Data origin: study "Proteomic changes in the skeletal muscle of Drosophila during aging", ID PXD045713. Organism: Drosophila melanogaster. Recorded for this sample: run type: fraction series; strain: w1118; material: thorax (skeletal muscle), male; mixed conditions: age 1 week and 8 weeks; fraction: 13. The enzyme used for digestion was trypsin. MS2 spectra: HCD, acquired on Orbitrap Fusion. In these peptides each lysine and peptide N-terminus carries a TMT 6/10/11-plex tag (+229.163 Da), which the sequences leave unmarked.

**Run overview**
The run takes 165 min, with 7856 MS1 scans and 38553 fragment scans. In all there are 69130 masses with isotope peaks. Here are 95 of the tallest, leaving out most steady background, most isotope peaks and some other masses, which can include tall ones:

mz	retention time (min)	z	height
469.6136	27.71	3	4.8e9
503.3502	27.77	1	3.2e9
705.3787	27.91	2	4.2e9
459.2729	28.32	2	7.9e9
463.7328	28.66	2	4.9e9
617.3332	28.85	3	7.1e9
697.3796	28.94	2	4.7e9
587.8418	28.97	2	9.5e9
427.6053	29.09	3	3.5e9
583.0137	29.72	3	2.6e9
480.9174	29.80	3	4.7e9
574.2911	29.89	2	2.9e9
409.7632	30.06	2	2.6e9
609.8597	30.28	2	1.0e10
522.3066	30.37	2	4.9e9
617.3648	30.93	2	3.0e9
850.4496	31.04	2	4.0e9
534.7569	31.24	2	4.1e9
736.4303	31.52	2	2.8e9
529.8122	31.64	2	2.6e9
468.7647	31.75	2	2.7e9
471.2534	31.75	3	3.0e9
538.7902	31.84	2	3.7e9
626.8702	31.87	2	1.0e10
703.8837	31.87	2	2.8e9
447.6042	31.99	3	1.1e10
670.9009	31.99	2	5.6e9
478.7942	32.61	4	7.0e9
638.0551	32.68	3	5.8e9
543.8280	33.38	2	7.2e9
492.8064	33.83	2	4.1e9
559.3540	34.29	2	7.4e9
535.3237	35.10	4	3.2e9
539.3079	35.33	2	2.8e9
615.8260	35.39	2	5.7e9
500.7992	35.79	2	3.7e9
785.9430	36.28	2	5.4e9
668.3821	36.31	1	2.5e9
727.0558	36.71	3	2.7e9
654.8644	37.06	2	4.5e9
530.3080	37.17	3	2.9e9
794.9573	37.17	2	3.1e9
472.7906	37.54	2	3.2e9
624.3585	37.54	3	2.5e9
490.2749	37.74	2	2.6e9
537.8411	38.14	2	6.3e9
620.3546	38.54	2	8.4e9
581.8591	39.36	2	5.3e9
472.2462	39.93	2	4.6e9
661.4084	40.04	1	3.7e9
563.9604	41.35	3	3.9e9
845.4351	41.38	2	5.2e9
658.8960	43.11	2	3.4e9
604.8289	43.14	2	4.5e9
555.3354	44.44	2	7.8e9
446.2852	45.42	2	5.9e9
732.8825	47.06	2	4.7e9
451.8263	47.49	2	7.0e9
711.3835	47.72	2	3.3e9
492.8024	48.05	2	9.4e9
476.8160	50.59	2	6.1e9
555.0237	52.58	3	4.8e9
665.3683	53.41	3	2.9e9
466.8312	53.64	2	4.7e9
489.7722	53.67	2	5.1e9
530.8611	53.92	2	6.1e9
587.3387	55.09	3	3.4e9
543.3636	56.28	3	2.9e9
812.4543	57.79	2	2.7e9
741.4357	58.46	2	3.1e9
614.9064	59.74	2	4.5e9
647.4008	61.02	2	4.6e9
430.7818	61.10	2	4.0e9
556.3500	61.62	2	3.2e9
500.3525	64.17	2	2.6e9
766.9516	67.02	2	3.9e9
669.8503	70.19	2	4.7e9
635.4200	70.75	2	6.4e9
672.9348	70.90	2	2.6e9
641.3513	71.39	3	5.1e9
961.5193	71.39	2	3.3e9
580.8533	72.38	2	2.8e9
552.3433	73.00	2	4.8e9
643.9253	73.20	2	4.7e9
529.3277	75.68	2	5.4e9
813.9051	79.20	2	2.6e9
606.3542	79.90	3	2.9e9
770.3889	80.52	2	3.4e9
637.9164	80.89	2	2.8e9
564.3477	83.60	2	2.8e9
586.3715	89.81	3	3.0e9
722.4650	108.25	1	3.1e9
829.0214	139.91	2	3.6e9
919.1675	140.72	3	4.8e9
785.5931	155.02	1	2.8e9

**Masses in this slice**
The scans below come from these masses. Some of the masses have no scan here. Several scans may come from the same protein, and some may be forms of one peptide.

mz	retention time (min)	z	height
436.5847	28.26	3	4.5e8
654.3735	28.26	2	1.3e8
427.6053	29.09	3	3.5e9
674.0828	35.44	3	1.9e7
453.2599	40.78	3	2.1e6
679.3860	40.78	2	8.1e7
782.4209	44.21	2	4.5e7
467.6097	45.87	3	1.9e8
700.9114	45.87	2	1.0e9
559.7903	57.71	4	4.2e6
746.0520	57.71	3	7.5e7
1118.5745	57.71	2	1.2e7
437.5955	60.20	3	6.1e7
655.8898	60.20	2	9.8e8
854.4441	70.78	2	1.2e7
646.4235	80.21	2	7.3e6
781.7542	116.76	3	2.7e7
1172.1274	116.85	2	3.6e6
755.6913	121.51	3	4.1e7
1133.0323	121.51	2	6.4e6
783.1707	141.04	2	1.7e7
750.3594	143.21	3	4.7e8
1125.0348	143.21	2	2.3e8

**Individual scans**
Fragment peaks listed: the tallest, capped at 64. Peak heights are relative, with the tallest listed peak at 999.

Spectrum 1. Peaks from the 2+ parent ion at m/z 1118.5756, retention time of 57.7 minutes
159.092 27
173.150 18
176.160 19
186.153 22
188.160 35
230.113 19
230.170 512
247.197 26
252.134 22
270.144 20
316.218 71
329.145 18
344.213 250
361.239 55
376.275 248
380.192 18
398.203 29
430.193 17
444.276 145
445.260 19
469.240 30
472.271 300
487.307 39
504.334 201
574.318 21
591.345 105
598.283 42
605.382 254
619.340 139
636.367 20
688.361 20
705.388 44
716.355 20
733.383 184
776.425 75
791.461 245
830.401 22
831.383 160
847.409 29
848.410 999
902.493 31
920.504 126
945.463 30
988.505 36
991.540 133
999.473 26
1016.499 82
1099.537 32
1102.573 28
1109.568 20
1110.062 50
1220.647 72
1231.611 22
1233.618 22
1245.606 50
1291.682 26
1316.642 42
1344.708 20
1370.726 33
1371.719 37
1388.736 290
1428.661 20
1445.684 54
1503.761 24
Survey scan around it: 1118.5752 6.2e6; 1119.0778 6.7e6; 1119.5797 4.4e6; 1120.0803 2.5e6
Suggested sequence: NQFNDPATQAEWTQK
Match confidence: 0.99
Source protein: Zipper, isoform I (zip, A0A0B4K7Q4)
Annotated peaks: 159.092 = imm(W), 230.113 = int. TQ, 230.170 = cleaved tag, 252.134 = int. PAT-H2O, 270.144 = int. PAT, 316.218 = a1, 329.145 = int. QAE, 344.213 = b1, 376.275 = y1, 398.203 = int. PATQ, 430.193 = int. TQAE, 444.276 = a2, 469.240 = int. PATQA, 472.271 = b2, 487.307 = y2-NH3, 504.334 = y2, 591.345 = a3, 598.283 = int. PATQAE, 605.382 = y3, 619.340 = b3, 705.388 = a4, 716.355 = b4-NH3, 733.383 = b4, 791.461 = y4, 830.401 = b5-H2O, 831.383 = b5-NH3, 848.410 = b5, 902.493 = y5-H2O, 920.504 = y5, 945.463 = b6, 988.505 = a7, 991.540 = y6, 999.473 = b7-NH3, 1016.499 = b7, 1099.537 = b8-H2O, 1102.573 = y7-NH3, 1109.568 = parent-H2O(2+), 1110.062 = parent-NH3(2+), 1220.647 = y8, 1245.606 = b9, 1291.682 = y9, 1316.642 = b10, 1370.726 = y10-H2O, 1371.719 = y10-NH3, 1388.736 = y10, 1428.661 = b11-NH3, 1445.684 = b11, 1503.761 = y11

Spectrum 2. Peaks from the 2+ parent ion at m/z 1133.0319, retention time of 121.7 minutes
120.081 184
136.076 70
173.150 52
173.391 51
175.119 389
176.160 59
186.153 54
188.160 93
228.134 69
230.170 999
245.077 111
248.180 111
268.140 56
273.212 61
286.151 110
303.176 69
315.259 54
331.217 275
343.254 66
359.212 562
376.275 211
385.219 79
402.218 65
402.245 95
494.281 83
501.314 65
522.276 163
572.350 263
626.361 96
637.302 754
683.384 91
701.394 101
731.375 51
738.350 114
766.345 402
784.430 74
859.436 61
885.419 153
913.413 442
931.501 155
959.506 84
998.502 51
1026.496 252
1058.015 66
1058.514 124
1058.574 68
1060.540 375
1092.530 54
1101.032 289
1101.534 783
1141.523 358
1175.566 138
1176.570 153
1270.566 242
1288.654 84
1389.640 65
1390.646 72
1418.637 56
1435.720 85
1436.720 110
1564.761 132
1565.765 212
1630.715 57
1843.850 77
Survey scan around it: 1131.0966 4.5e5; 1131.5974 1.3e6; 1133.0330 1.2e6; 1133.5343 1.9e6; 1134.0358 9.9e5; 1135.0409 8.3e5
Suggested sequence: EYDEFIDEFM[Oxidation]EAVVQR
Match confidence: 0.99
Source protein: Malic enzyme (Men-b, E1JIZ4)
Annotated peaks: 120.081 = imm(F), 136.076 = imm(Y), 175.119 = y1, 228.134 = int. VQ, 230.170 = cleaved tag, 245.077 = int. DE, 286.151 = y2-NH3, 303.176 = y2, 331.217 = a1, 359.212 = b1, 385.219 = y3-NH3, 402.245 = y3, 494.281 = a2, 501.314 = y4, 522.276 = b2, 572.350 = y5, 637.302 = b3, 683.384 = y6-H2O, 701.394 = y6, 738.350 = a4, 766.345 = b4, 784.430 = y7-CH4SO, 885.419 = a5, 913.413 = b5, 931.501 = y8-CH4SO, 998.502 = a6, 1026.496 = b6, 1060.540 = y9-CH4SO, 1101.032 = parent-CH4SO(2+), 1141.523 = b7, 1175.566 = y10-CH4SO, 1176.570 = y10-CH4SO M+1, 1270.566 = b8, 1288.654 = y11-CH4SO, 1435.720 = y12-CH4SO, 1436.720 = y12-CH4SO M+1, 1564.761 = y13-CH4SO, 1565.765 = y13-CH4SO M+1

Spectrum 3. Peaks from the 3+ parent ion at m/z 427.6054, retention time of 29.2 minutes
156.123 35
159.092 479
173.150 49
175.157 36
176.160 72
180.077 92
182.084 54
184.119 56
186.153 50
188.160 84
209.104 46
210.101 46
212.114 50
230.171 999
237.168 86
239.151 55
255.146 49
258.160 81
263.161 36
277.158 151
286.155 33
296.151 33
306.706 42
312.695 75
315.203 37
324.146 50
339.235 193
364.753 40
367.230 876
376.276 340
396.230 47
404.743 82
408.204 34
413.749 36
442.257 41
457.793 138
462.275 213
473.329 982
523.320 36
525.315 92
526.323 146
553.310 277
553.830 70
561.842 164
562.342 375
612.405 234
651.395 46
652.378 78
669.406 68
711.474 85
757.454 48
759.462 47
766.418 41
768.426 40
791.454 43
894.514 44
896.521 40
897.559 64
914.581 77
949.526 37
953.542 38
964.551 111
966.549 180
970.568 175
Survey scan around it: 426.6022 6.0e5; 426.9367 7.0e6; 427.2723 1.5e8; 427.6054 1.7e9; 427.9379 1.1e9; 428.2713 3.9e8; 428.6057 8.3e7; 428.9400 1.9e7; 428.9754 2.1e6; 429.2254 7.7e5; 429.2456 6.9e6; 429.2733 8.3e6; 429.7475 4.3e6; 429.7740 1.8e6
Suggested sequence: unidentified

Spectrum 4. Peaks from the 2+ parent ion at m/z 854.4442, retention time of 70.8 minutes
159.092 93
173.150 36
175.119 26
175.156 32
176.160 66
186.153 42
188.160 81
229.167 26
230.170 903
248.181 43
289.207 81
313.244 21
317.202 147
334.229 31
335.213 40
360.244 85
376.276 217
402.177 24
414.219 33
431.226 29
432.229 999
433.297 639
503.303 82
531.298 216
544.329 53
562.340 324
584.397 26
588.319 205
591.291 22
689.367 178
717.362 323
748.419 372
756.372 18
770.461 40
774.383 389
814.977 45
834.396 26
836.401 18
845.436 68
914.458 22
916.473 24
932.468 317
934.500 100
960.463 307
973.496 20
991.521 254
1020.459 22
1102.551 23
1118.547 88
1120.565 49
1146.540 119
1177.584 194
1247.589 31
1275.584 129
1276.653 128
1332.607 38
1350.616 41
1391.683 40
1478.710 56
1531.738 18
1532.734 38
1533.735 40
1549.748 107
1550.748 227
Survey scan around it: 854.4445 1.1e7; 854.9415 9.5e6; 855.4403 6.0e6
Suggested sequence: SDVGEGWWEGK
Match confidence: 0.99
Source protein: Sorting nexin (SH3PX1, Q9NCC3)
Annotated peaks: 159.092 = imm(W), 230.170 = cleaved tag, 289.207 = a1, 317.202 = b1, 376.276 = y1, 414.219 = b2-H2O, 432.229 = b2, 433.297 = y2, 503.303 = a3, 531.298 = b3, 544.329 = y3-H2O, 562.340 = y3, 588.319 = b4, 689.367 = a5, 717.362 = b5, 748.419 = y4, 756.372 = b6-H2O, 774.383 = b6, 845.436 = parent-H2O(2+), 932.468 = a7, 934.500 = y5, 960.463 = b7, 991.521 = y6, 1102.551 = y7-H2O, 1118.547 = a8, 1120.565 = y7, 1146.540 = b8, 1177.584 = y8, 1247.589 = a9, 1275.584 = b9, 1276.653 = y9, 1332.607 = b10, 1391.683 = y10

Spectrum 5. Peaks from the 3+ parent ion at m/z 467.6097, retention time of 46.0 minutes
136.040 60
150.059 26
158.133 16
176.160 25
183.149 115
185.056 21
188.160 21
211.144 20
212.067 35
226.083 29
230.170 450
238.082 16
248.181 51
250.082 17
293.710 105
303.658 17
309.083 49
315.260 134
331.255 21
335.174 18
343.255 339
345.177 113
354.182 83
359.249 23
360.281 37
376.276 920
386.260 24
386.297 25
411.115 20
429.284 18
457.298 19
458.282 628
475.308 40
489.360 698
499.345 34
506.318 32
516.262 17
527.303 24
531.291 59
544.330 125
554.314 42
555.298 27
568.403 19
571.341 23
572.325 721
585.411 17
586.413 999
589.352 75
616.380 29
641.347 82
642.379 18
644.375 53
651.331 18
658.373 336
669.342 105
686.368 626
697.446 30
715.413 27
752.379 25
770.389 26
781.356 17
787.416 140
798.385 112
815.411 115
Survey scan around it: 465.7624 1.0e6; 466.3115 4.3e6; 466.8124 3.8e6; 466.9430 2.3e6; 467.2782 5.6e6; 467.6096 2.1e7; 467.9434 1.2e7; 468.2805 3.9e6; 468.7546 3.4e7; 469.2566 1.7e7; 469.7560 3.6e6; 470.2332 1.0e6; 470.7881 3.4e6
Suggested sequence: LDNNEPLK
Match confidence: 0.99
Source protein: Isocitrate dehydrogenase [NADP] (Idh, B7Z0E0)
Annotated peaks: 183.149 = int. PL-CO, 211.144 = int. PL, 230.170 = cleaved tag, 293.710 = y3(2+), 315.260 = a1, 343.255 = b1, 359.249 = y1-NH3, 376.276 = y1, 458.282 = b2, 489.360 = y2, 544.330 = a3, 554.314 = b3-H2O, 555.298 = b3-NH3, 568.403 = y3-H2O, 572.325 = b3, 586.413 = y3, 658.373 = a4, 669.342 = b4-NH3, 686.368 = b4, 697.446 = y4-H2O, 787.416 = a5, 798.385 = b5-NH3, 815.411 = b5

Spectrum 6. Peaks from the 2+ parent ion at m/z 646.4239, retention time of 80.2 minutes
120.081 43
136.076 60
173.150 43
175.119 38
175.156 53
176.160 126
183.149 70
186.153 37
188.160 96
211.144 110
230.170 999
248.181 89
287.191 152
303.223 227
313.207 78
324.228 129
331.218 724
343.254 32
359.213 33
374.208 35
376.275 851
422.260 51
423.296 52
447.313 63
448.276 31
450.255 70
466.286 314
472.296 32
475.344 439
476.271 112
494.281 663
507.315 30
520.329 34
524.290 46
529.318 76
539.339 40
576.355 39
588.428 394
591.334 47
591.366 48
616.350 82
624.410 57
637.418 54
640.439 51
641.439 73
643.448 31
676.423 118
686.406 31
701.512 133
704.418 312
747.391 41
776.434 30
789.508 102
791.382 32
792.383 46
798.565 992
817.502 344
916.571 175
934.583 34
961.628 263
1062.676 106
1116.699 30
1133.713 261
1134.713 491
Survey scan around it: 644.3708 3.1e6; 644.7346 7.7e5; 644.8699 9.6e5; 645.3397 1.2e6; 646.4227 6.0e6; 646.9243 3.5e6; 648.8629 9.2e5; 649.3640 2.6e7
Suggested sequence: TYPLLVK
Match confidence: 0.99
Source protein: Tubulin-specific chaperone E (Tbce, A1Z6J5)
Annotated peaks: 136.076 = imm(Y), 183.149 = int. PL-CO, 211.144 = int. PL, 230.170 = cleaved tag, 303.223 = a1, 324.228 = int. PLL, 331.218 = b1, 374.208 = int. YPL, 376.275 = y1, 423.296 = int. PLLV, 466.286 = a2, 475.344 = y2, 476.271 = b2-H2O, 494.281 = b2, 588.428 = y3, 591.334 = b3, 637.418 = parent-H2O(2+), 676.423 = a4, 686.406 = b4-H2O, 701.512 = y4, 704.418 = b4, 789.508 = a5, 798.565 = y5, 817.502 = b5, 916.571 = b6, 961.628 = y6

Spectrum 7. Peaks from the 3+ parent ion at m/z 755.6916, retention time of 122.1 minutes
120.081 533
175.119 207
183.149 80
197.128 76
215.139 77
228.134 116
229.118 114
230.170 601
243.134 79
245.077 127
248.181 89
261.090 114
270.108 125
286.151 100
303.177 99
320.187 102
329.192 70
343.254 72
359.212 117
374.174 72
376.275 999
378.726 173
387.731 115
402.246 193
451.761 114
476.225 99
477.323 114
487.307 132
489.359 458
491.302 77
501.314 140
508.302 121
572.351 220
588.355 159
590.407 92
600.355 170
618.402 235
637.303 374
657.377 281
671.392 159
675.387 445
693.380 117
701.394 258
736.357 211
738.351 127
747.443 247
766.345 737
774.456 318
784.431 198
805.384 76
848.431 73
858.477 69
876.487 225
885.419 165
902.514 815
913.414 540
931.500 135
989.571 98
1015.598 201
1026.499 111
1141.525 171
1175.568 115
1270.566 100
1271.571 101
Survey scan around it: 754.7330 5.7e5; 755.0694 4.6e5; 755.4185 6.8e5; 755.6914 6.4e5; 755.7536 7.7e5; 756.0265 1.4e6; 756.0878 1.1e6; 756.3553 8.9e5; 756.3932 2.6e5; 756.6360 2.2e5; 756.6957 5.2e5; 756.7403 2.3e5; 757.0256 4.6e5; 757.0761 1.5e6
Same neutral mass as scan 2, at another charge and at about the same time. The peaks in common include scan 2's b7, b8, y1, y2, y3, y4, y5 and y6.
Suggested sequence: EYDEFIDEFM[Oxidation]EAVVQR
Match confidence: 0.99
Source protein: Malic enzyme (Men-b, E1JIZ4)
Annotated peaks: 120.081 = imm(F), 175.119 = y1, 230.170 = cleaved tag, 286.151 = y2-NH3, 303.177 = y2, 359.212 = b1, 402.246 = y3, 501.314 = y4, 572.351 = y5, 637.303 = b3, 701.394 = y6, 738.351 = a4, 766.345 = b4, 784.431 = y7-CH4SO, 848.431 = y7, 885.419 = a5, 913.414 = b5, 931.500 = y8-CH4SO, 1026.499 = b6, 1141.525 = b7, 1175.568 = y10-CH4SO, 1270.566 = b8, 1271.571 = b8 M+1

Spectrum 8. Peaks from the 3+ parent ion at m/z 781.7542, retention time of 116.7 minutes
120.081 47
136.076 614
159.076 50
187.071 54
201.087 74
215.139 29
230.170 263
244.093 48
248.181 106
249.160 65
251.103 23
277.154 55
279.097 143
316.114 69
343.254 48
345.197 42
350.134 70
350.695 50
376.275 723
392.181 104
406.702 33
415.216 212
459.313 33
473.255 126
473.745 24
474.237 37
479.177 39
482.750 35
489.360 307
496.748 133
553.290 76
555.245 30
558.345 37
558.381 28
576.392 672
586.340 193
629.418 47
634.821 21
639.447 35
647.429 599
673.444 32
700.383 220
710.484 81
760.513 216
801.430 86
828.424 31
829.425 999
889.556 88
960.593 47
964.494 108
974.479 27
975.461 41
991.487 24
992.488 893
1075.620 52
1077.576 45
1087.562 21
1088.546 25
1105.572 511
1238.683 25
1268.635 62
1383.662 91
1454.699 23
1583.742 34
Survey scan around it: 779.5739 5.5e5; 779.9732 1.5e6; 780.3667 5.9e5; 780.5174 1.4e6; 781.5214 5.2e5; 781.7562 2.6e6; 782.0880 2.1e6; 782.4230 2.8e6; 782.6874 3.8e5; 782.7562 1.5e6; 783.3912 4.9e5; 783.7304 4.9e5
Suggested sequence: DQLNEYLYDAELASLK
Match confidence: 0.99
Source protein: Insulin-degrading enzyme (Ide, P22817)
Annotated peaks: 136.076 = imm(Y), 159.076 = int. AS, 187.071 = int. DA, 201.087 = int. AE, 230.170 = cleaved tag, 244.093 = int. NE, 249.160 = int. YL-CO, 251.103 = int. YD-CO, 277.154 = int. YL, 279.097 = int. YD, 316.114 = int. DAE, 345.197 = b1, 350.134 = int. YDA, 376.275 = y1, 392.181 = int. LYD, 473.255 = b2, 479.177 = int. YDAE, 489.360 = y2, 555.245 = int. YLYD, 558.345 = a3, 558.381 = y3-H2O, 576.392 = y3, 586.340 = b3, 629.418 = y4-H2O, 647.429 = y4, 700.383 = b4, 760.513 = y5, 801.430 = a5, 829.425 = b5, 889.556 = y6, 960.593 = y7, 964.494 = a6, 974.479 = b6-H2O, 975.461 = b6-NH3, 992.488 = b6, 1075.620 = y8, 1077.576 = a7, 1087.562 = b7-H2O, 1088.546 = b7-NH3, 1105.572 = b7, 1238.683 = y9, 1268.635 = b8, 1383.662 = b9, 1454.699 = b10, 1583.742 = b11

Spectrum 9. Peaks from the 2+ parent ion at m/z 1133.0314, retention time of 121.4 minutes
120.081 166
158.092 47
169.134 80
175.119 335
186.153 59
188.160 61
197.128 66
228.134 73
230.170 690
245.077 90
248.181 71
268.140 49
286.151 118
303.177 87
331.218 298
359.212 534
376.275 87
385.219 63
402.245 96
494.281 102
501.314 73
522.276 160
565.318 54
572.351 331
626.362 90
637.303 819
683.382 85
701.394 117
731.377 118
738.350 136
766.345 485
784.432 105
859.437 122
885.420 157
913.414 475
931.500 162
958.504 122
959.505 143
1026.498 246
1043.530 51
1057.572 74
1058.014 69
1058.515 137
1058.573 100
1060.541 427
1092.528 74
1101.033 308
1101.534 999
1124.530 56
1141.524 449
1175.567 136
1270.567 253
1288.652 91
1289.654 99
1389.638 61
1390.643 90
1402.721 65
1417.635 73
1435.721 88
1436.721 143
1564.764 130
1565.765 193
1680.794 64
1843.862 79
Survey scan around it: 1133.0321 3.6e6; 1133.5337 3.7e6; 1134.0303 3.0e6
Same precursor as scan 2 and at about the same time. The peaks in common include that scan's b7, b8, y1, y2, y3, y4, y5 and y6.
Suggested sequence: EYDEFIDEFM[Oxidation]EAVVQR
Match confidence: 0.99
Source protein: Malic enzyme (Men-b, E1JIZ4)
Annotated peaks: 120.081 = imm(F), 158.092 = y1-NH3, 175.119 = y1, 228.134 = int. VQ, 230.170 = cleaved tag, 245.077 = int. DE, 286.151 = y2-NH3, 303.177 = y2, 331.218 = a1, 359.212 = b1, 385.219 = y3-NH3, 402.245 = y3, 494.281 = a2, 501.314 = y4, 522.276 = b2, 572.351 = y5, 637.303 = b3, 683.382 = y6-H2O, 701.394 = y6, 738.350 = a4, 766.345 = b4, 784.432 = y7-CH4SO, 885.420 = a5, 913.414 = b5, 931.500 = y8-CH4SO, 1026.498 = b6, 1060.541 = y9-CH4SO, 1101.033 = parent-CH4SO(2+), 1124.530 = y9, 1141.524 = b7, 1175.567 = y10-CH4SO, 1270.567 = b8, 1288.652 = y11-CH4SO, 1289.654 = y11-CH4SO M+1, 1389.638 = a9, 1390.643 = a9 M+1, 1417.635 = b9, 1435.721 = y12-CH4SO, 1436.721 = y12-CH4SO M+1, 1564.764 = y13-CH4SO, 1565.765 = y13-CH4SO M+1

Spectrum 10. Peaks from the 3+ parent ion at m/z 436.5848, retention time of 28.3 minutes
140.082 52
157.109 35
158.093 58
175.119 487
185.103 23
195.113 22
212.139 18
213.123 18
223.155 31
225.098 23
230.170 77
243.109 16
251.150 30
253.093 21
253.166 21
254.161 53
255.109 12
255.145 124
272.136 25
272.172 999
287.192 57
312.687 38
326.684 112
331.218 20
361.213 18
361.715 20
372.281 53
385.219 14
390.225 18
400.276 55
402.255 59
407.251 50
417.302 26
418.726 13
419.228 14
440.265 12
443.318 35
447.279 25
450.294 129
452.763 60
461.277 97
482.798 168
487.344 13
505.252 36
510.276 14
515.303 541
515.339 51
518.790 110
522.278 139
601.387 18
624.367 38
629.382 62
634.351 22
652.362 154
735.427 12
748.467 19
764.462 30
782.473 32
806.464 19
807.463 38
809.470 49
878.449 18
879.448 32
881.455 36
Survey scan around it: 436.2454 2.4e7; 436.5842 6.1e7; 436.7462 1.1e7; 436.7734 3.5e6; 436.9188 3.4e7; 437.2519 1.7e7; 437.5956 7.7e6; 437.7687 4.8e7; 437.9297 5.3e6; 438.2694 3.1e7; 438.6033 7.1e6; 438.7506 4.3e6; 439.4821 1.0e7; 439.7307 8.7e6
Suggested sequence: GIDHIRDPR
Match confidence: 0.99
Source protein: Malic enzyme (Men-b, E1JIZ4)
Annotated peaks: 157.109 = y1-H2O, 158.093 = y1-NH3, 175.119 = y1, 223.155 = int. HI-CO, 225.098 = int. DH-CO, 230.170 = cleaved tag, 251.150 = int. HI, 253.093 = int. DH, 254.161 = y2-H2O, 255.145 = y2-NH3, 272.136 = int. RD, 272.172 = y2, 287.192 = b1, 326.684 = b4(2+), 372.281 = a2, 385.219 = int. IRD, 400.276 = b2, 407.251 = int. HIR, 452.763 = b6-NH3(2+), 461.277 = b6(2+), 510.276 = b7-NH3(2+), 515.303 = b3, 518.790 = b7(2+), 522.278 = int. DHIR, 624.367 = a4, 634.351 = b4-H2O, 652.362 = b4

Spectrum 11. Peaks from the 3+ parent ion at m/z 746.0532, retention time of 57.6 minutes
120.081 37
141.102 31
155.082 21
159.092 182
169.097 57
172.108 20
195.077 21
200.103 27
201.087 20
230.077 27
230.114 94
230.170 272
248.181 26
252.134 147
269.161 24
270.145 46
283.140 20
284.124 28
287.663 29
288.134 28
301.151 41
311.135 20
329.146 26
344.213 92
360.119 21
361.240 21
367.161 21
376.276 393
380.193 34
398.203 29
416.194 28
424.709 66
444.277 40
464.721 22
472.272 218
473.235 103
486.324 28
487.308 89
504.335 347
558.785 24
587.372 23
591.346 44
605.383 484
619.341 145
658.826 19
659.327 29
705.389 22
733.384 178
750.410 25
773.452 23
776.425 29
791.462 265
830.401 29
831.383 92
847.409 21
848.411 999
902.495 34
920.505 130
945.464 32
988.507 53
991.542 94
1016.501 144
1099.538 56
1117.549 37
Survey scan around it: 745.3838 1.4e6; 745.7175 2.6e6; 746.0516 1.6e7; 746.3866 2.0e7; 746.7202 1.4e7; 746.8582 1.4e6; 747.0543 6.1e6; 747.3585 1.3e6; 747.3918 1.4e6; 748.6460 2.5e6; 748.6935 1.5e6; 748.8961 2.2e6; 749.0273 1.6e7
Same neutral mass as scan 1, in a different charge state and at about the same time. Shared peaks include that scan's b6, b7, y1, y2, y3, y4, y5 and y6.
Suggested sequence: NQFNDPATQAEWTQK
Match confidence: 0.99
Source protein: Zipper, isoform I (zip, A0A0B4K7Q4)
Annotated peaks: 120.081 = imm(F), 141.102 = int. PA-CO, 159.092 = imm(W), 169.097 = int. PA, 172.108 = int. QA-CO, 200.103 = int. QA, 201.087 = int. AE, 230.077 = int. ND, 230.114 = int. TQ, 230.170 = cleaved tag, 252.134 = int. PAT-H2O, 270.145 = int. PAT, 283.140 = int. ATQ-H2O, 284.124 = int. DPA, 288.134 = int. WT, 301.151 = int. ATQ, 311.135 = int. QAE-H2O, 329.146 = int. QAE, 344.213 = b1, 376.276 = y1, 398.203 = int. PATQ, 416.194 = int. WTQ, 444.277 = a2, 472.272 = b2, 486.324 = y2-H2O, 487.308 = y2-NH3, 504.335 = y2, 587.372 = y3-H2O, 591.346 = a3, 605.383 = y3, 619.341 = b3, 705.389 = a4, 733.384 = b4, 773.452 = y4-H2O, 791.462 = y4, 830.401 = b5-H2O, 831.383 = b5-NH3, 848.411 = b5, 902.495 = y5-H2O, 920.505 = y5, 945.464 = b6, 988.507 = a7, 991.542 = y6, 1016.501 = b7, 1099.538 = b8-H2O, 1117.549 = b8

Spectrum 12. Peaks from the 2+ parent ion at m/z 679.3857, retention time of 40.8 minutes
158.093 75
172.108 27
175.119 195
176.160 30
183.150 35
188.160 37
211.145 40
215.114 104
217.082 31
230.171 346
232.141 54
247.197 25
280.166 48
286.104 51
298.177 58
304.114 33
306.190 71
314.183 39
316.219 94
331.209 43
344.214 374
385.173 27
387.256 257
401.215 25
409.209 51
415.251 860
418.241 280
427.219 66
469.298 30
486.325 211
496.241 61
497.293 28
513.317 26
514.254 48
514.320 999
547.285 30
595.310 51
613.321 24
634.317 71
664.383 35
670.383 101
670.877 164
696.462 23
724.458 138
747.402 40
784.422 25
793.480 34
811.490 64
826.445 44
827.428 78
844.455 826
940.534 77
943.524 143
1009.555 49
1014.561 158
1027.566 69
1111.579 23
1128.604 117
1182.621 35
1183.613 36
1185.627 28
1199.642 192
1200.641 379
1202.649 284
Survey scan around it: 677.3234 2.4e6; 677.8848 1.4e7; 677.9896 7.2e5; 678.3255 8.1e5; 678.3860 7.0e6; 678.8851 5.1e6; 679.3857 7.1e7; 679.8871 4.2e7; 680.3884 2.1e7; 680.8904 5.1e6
Suggested sequence: NAVPLSESVGR
Match confidence: 0.99
Source protein: Sorting nexin (SH3PX1, Q9NCC3)
Annotated peaks: 158.093 = y1-NH3, 175.119 = y1, 183.150 = int. PL-CO, 211.145 = int. PL, 215.114 = y2-NH3, 217.082 = int. SE, 230.171 = cleaved tag, 232.141 = y2, 280.166 = int. PLS-H2O, 286.104 = int. SES-H2O, 298.177 = int. PLS, 304.114 = int. SES, 314.183 = y3-NH3, 316.219 = a1, 331.209 = y3, 344.214 = b1, 387.256 = a2, 401.215 = y4-NH3, 415.251 = b2, 418.241 = y4, 427.219 = int. PLSE, 486.325 = a3, 497.293 = b3-NH3, 514.254 = int. PLSES, 514.320 = b3, 547.285 = y5, 613.321 = int. PLSESV, 634.317 = y6, 670.383 = parent-H2O(2+), 670.877 = parent-NH3(2+), 696.462 = a5, 724.458 = b5, 747.402 = y7, 793.480 = b6-H2O, 811.490 = b6, 826.445 = y8-H2O, 827.428 = y8-NH3, 844.455 = y8, 940.534 = b7, 943.524 = y9, 1009.555 = b8-H2O, 1014.561 = y10, 1027.566 = b8

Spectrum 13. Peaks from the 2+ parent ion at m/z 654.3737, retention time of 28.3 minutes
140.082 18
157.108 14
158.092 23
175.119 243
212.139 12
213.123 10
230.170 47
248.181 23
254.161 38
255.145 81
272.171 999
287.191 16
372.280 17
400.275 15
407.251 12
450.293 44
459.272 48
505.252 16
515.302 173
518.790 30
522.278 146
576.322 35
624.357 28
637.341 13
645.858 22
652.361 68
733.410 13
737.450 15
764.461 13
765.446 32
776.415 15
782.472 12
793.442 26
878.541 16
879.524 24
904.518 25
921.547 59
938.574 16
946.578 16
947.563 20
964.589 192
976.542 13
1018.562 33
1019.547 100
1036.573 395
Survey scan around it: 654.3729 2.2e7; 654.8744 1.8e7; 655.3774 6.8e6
Same neutral mass as scan 10, in a different charge state and at about the same time. Recurring here: scan 10's b1, b2, b3, b4, b7(2+), y1 and y2.
Suggested sequence: GIDHIRDPR
Match confidence: 0.99
Source protein: Malic enzyme (Men-b, E1JIZ4)
Annotated peaks: 157.108 = y1-H2O, 158.092 = y1-NH3, 175.119 = y1, 230.170 = cleaved tag, 254.161 = y2-H2O, 255.145 = y2-NH3, 272.171 = y2, 287.191 = b1, 372.280 = a2, 400.275 = b2, 407.251 = int. HIR, 515.302 = b3, 518.790 = b7(2+), 522.278 = int. DHIR, 645.858 = parent-NH3(2+), 652.361 = b4, 737.450 = a5, 765.446 = b5, 776.415 = y6-NH3, 793.442 = y6, 904.518 = b6-NH3, 921.547 = b6, 1018.562 = b7-H2O, 1019.547 = b7-NH3, 1036.573 = b7

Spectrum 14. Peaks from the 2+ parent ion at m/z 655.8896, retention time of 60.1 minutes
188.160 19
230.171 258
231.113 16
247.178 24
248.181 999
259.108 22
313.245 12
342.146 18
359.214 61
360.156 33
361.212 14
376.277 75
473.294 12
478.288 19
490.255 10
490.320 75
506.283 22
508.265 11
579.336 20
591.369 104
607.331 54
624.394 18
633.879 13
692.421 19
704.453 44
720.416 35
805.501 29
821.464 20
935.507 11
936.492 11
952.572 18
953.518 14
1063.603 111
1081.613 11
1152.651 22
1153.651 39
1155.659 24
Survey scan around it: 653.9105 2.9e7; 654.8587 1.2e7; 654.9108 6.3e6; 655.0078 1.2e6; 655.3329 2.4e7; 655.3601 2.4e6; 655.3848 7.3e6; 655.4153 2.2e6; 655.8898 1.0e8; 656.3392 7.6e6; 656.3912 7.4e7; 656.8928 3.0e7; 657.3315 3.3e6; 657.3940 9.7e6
Suggested sequence: EFTTLNK
Match confidence: 0.75
Competing matches: EFTLTNK (confidence 0.25)
The peaks leave doubt about the order of one residue pair.
Source protein: Dynein axonemal heavy chain 2 (kl-2, Q5LJP0), if the peptide is right
Annotated peaks, assuming the first: 230.171 = cleaved tag, 359.214 = b1, 376.277 = y1, 473.294 = y2-NH3, 478.288 = a2, 490.320 = y2, 506.283 = b2, 579.336 = a3, 607.331 = b3, 704.453 = y4, 805.501 = y5, 821.464 = b5, 935.507 = b6, 952.572 = y6

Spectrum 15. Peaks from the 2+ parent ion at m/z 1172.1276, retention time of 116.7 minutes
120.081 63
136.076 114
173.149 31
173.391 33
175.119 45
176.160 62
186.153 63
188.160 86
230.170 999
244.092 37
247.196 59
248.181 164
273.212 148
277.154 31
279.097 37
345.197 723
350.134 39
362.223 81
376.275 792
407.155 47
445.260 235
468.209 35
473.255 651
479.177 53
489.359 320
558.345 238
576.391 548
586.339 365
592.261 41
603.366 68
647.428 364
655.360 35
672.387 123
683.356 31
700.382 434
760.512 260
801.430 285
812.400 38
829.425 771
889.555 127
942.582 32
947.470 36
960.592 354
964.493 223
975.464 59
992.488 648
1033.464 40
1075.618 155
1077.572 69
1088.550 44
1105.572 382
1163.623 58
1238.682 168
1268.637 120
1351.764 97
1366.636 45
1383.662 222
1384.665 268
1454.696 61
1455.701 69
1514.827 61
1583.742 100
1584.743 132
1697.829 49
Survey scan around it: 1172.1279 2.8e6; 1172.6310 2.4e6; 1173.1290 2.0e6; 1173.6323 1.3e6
The same neutral mass as scan 8, at another charge and at about the same time. Recurring here: scan 8's y2, y3, y4, y5, y6, y7, y8 and y9.
Suggested sequence: DQLNEYLYDAELASLK
Match confidence: 0.99
Source protein: Insulin-degrading enzyme (Ide, P22817)
Annotated peaks: 136.076 = imm(Y), 230.170 = cleaved tag, 244.092 = int. NE, 277.154 = int. YL, 279.097 = int. YD, 345.197 = b1, 350.134 = int. YDA, 376.275 = y1, 407.155 = int. NEY, 445.260 = a2, 473.255 = b2, 479.177 = int. YDAE, 489.359 = y2, 558.345 = a3, 576.391 = y3, 586.339 = b3, 647.428 = y4, 672.387 = a4, 683.356 = b4-NH3, 700.382 = b4, 760.512 = y5, 801.430 = a5, 812.400 = b5-NH3, 829.425 = b5, 889.555 = y6, 942.582 = y7-H2O, 960.592 = y7, 964.493 = a6, 975.464 = b6-NH3, 992.488 = b6, 1075.618 = y8, 1077.572 = a7, 1088.550 = b7-NH3, 1105.572 = b7, 1163.623 = parent-NH3(2+), 1238.682 = y9, 1268.637 = b8, 1351.764 = y10, 1366.636 = b9-NH3, 1383.662 = b9, 1384.665 = b9 M+1, 1454.696 = b10, 1455.701 = b10 M+1, 1514.827 = y11, 1583.742 = b11, 1584.743 = b11 M+1

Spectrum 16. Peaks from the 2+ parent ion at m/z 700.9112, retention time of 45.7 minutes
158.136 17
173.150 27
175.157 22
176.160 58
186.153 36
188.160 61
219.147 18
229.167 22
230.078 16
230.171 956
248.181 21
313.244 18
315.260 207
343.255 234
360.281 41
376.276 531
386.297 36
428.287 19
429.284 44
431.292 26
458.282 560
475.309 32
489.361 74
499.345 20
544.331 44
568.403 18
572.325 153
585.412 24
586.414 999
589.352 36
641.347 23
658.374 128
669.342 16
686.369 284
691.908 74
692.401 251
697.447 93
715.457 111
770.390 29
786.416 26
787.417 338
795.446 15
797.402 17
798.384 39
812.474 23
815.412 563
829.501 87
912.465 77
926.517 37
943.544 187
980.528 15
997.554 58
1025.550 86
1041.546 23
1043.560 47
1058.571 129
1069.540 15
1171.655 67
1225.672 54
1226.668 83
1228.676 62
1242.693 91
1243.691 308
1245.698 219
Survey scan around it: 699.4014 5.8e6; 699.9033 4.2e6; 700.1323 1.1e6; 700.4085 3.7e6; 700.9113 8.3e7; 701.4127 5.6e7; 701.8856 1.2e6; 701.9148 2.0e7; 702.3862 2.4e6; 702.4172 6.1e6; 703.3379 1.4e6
The same neutral mass as scan 5, at another charge and at about the same time. Shared peaks include that scan's b1, b2, b3, b4, b5, y1, y2 and y3.
Suggested sequence: LDNNEPLK
Match confidence: 0.99
Source protein: Isocitrate dehydrogenase [NADP] (Idh, B7Z0E0)
Annotated peaks: 230.078 = int. DN, 230.171 = cleaved tag, 315.260 = a1, 343.255 = b1, 376.276 = y1, 458.282 = b2, 489.361 = y2, 544.331 = a3, 568.403 = y3-H2O, 572.325 = b3, 586.414 = y3, 658.374 = a4, 669.342 = b4-NH3, 686.369 = b4, 691.908 = parent-H2O(2+), 692.401 = parent-NH3(2+), 697.447 = y4-H2O, 715.457 = y4, 787.417 = a5, 797.402 = b5-H2O, 798.384 = b5-NH3, 812.474 = y5-NH3, 815.412 = b5, 829.501 = y5, 912.465 = b6, 926.517 = y6-NH3, 943.544 = y6, 997.554 = a7, 1025.550 = b7, 1041.546 = y7-NH3, 1058.571 = y7

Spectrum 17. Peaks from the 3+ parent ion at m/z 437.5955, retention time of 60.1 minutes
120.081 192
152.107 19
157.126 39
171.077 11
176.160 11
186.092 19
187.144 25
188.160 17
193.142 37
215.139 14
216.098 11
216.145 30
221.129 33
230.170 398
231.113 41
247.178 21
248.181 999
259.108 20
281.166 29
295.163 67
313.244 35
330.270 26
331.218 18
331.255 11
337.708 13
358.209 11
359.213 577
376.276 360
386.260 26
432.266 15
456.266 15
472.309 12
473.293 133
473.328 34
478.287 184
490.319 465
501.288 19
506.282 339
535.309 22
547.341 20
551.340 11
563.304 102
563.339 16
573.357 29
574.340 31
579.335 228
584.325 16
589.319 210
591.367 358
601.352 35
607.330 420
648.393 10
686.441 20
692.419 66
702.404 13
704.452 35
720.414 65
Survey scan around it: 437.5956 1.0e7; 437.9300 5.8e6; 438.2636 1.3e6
Suggested sequence: EFTLTNK
Match confidence: 0.75
Competing matches: anything else (confidence 0.25)
Annotated peaks: 120.081 = imm(F), 187.144 = int. TL-CO, 215.139 = int. TL, 216.098 = int. TN, 230.170 = cleaved tag, 331.218 = a1, 359.213 = b1, 376.276 = y1, 472.309 = y2-H2O, 473.293 = y2-NH3, 478.287 = a2, 490.319 = y2, 506.282 = b2, 573.357 = y3-H2O, 574.340 = y3-NH3, 579.335 = a3, 589.319 = b3-H2O, 591.367 = y3, 607.330 = b3, 686.441 = y4-H2O, 692.419 = a4, 702.404 = b4-H2O, 704.452 = y4, 720.414 = b4

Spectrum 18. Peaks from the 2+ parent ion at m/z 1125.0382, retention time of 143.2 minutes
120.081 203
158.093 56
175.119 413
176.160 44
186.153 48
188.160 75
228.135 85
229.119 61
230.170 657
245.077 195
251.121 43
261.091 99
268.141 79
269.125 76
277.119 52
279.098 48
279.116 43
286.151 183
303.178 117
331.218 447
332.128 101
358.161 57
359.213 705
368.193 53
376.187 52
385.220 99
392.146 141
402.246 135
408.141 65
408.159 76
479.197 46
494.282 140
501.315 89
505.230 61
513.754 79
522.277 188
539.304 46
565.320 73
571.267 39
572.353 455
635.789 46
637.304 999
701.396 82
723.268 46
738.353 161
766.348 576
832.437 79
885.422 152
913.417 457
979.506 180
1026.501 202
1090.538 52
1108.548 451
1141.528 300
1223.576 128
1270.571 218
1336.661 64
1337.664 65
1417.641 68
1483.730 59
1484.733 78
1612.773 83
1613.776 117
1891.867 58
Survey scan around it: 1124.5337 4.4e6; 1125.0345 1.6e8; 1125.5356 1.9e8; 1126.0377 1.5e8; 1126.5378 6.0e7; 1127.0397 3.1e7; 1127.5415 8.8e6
Against scan 9, the neutral mass is about 15.99 Da lighter. The peaks in common include that scan's b8, b9, y1, y2, y3, y4, y5 and y6. Shifted by that mass: scan 9's y9 to 1108.548.
Suggested sequence: EYDEFIDEFMEAVVQR
Match confidence: 0.99
Source protein: Malic enzyme (Men-b, E1JIZ4)
Annotated peaks: 120.081 = imm(F), 158.093 = y1-NH3, 175.119 = y1, 228.135 = int. VQ, 229.119 = int. ID, 230.170 = cleaved tag, 245.077 = int. DE, 251.121 = int. FM-CO, 261.091 = int. ME, 277.119 = int. EF, 279.098 = int. YD, 279.116 = int. FM, 286.151 = y2-NH3, 303.178 = y2, 331.218 = a1, 332.128 = int. MEA, 358.161 = int. IDE, 359.213 = b1, 376.187 = int. FID, 385.220 = y3-NH3, 392.146 = int. DEF, 402.246 = y3, 408.141 = int. YDE, 408.159 = int. EFM, 479.197 = int. FMEA, 494.282 = a2, 501.315 = y4, 505.230 = int. DEFI, 522.277 = b2, 572.353 = y5, 637.304 = b3, 701.396 = y6, 738.353 = a4, 766.348 = b4, 832.437 = y7, 885.422 = a5, 913.417 = b5, 979.506 = y8, 1026.501 = b6, 1090.538 = y9-H2O, 1108.548 = y9, 1141.528 = b7, 1223.576 = y10, 1270.571 = b8, 1336.661 = y11, 1337.664 = y11 M+1, 1417.641 = b9, 1483.730 = y12, 1484.733 = y12 M+1, 1612.773 = y13, 1613.776 = y13 M+1

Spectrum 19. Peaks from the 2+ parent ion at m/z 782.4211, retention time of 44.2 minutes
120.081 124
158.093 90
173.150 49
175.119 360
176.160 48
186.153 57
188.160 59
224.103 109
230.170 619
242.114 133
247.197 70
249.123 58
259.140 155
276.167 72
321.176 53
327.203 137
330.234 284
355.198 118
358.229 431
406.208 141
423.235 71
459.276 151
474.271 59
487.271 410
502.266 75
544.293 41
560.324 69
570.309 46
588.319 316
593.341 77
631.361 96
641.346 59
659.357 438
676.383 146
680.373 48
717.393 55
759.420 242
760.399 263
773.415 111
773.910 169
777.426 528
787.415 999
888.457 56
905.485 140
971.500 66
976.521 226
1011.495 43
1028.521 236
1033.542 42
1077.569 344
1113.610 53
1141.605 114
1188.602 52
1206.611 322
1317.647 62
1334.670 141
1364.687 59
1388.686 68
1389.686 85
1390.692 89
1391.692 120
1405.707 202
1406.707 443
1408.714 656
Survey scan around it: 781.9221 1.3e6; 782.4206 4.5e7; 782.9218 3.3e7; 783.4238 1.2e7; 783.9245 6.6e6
Suggested sequence: QETAQPSGLFTR
Match confidence: 0.99
Source protein: IP02589p (CG31873, Q1WW96)
Annotated peaks: 120.081 = imm(F), 158.093 = y1-NH3, 175.119 = y1, 224.103 = int. PSG-H2O, 230.170 = cleaved tag, 242.114 = int. PSG, 249.123 = int. FT, 259.140 = y2-NH3, 276.167 = y2, 330.234 = a1, 355.198 = int. PSGL, 358.229 = b1, 406.208 = y3-NH3, 423.235 = y3, 459.276 = a2, 487.271 = b2, 502.266 = int. PSGLF, 560.324 = a3, 570.309 = b3-H2O, 588.319 = b3, 593.341 = y5, 631.361 = a4, 641.346 = b4-H2O, 659.357 = b4, 680.373 = y6, 759.420 = y7-H2O, 760.399 = y7-NH3, 773.415 = parent-H2O(2+), 773.910 = parent-NH3(2+), 777.426 = y7, 787.415 = b5, 888.457 = y8-NH3, 905.485 = y8, 971.500 = b7, 976.521 = y9, 1011.495 = b8-NH3, 1028.521 = b8, 1077.569 = y10, 1113.610 = a9, 1141.605 = b9, 1188.602 = y11-H2O, 1206.611 = y11

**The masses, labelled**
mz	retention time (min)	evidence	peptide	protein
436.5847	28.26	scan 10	GIDHIRDPR	Men-b
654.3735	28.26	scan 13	GIDHIRDPR	Men-b
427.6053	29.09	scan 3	unassigned	-
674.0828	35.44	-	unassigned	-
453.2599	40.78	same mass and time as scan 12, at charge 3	NAVPLSESVGR	SH3PX1
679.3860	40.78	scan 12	NAVPLSESVGR	SH3PX1
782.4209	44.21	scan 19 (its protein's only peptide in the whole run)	QETAQPSGLFTR	IP02589p (Q1WW96) (rests on one peptide)
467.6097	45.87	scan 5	LDNNEPLK	Idh
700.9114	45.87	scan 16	LDNNEPLK	Idh
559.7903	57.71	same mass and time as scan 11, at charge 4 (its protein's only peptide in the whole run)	NQFNDPATQAEWTQK	zip (rests on one peptide)
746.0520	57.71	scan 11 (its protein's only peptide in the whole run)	NQFNDPATQAEWTQK	zip (rests on one peptide)
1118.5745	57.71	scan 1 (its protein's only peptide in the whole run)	NQFNDPATQAEWTQK	zip (rests on one peptide)
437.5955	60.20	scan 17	EFTLTNK (uncertain)	-
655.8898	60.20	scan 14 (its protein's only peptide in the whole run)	EFTTLNK (uncertain)	kl-2, if the peptide is right (rests on one peptide)
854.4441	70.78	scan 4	SDVGEGWWEGK	SH3PX1
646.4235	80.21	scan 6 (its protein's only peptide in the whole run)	TYPLLVK	Tbce (rests on one peptide)
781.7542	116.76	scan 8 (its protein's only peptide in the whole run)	DQLNEYLYDAELASLK	Ide (rests on one peptide)
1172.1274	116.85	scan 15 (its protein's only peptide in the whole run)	DQLNEYLYDAELASLK	Ide (rests on one peptide)
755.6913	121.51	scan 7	EYDEFIDEFM[Oxidation]EAVVQR	Men-b
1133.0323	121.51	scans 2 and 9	EYDEFIDEFM[Oxidation]EAVVQR	Men-b
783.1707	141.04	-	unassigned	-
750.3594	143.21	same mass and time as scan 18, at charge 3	EYDEFIDEFMEAVVQR	Men-b
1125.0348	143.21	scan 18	EYDEFIDEFMEAVVQR	Men-b

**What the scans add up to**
- Scans 2, 7, 9, 10, 13 and 18: 2 peptides of Malic enzyme (Men-b, E1JIZ4). These scans cover residues 53-61 and 258-273 of its 624 residues.
- Scans 4 and 12: 2 peptides of Sorting nexin (SH3PX1, Q9NCC3). These scans cover residues 33-43 and 428-438 of its 565 residues.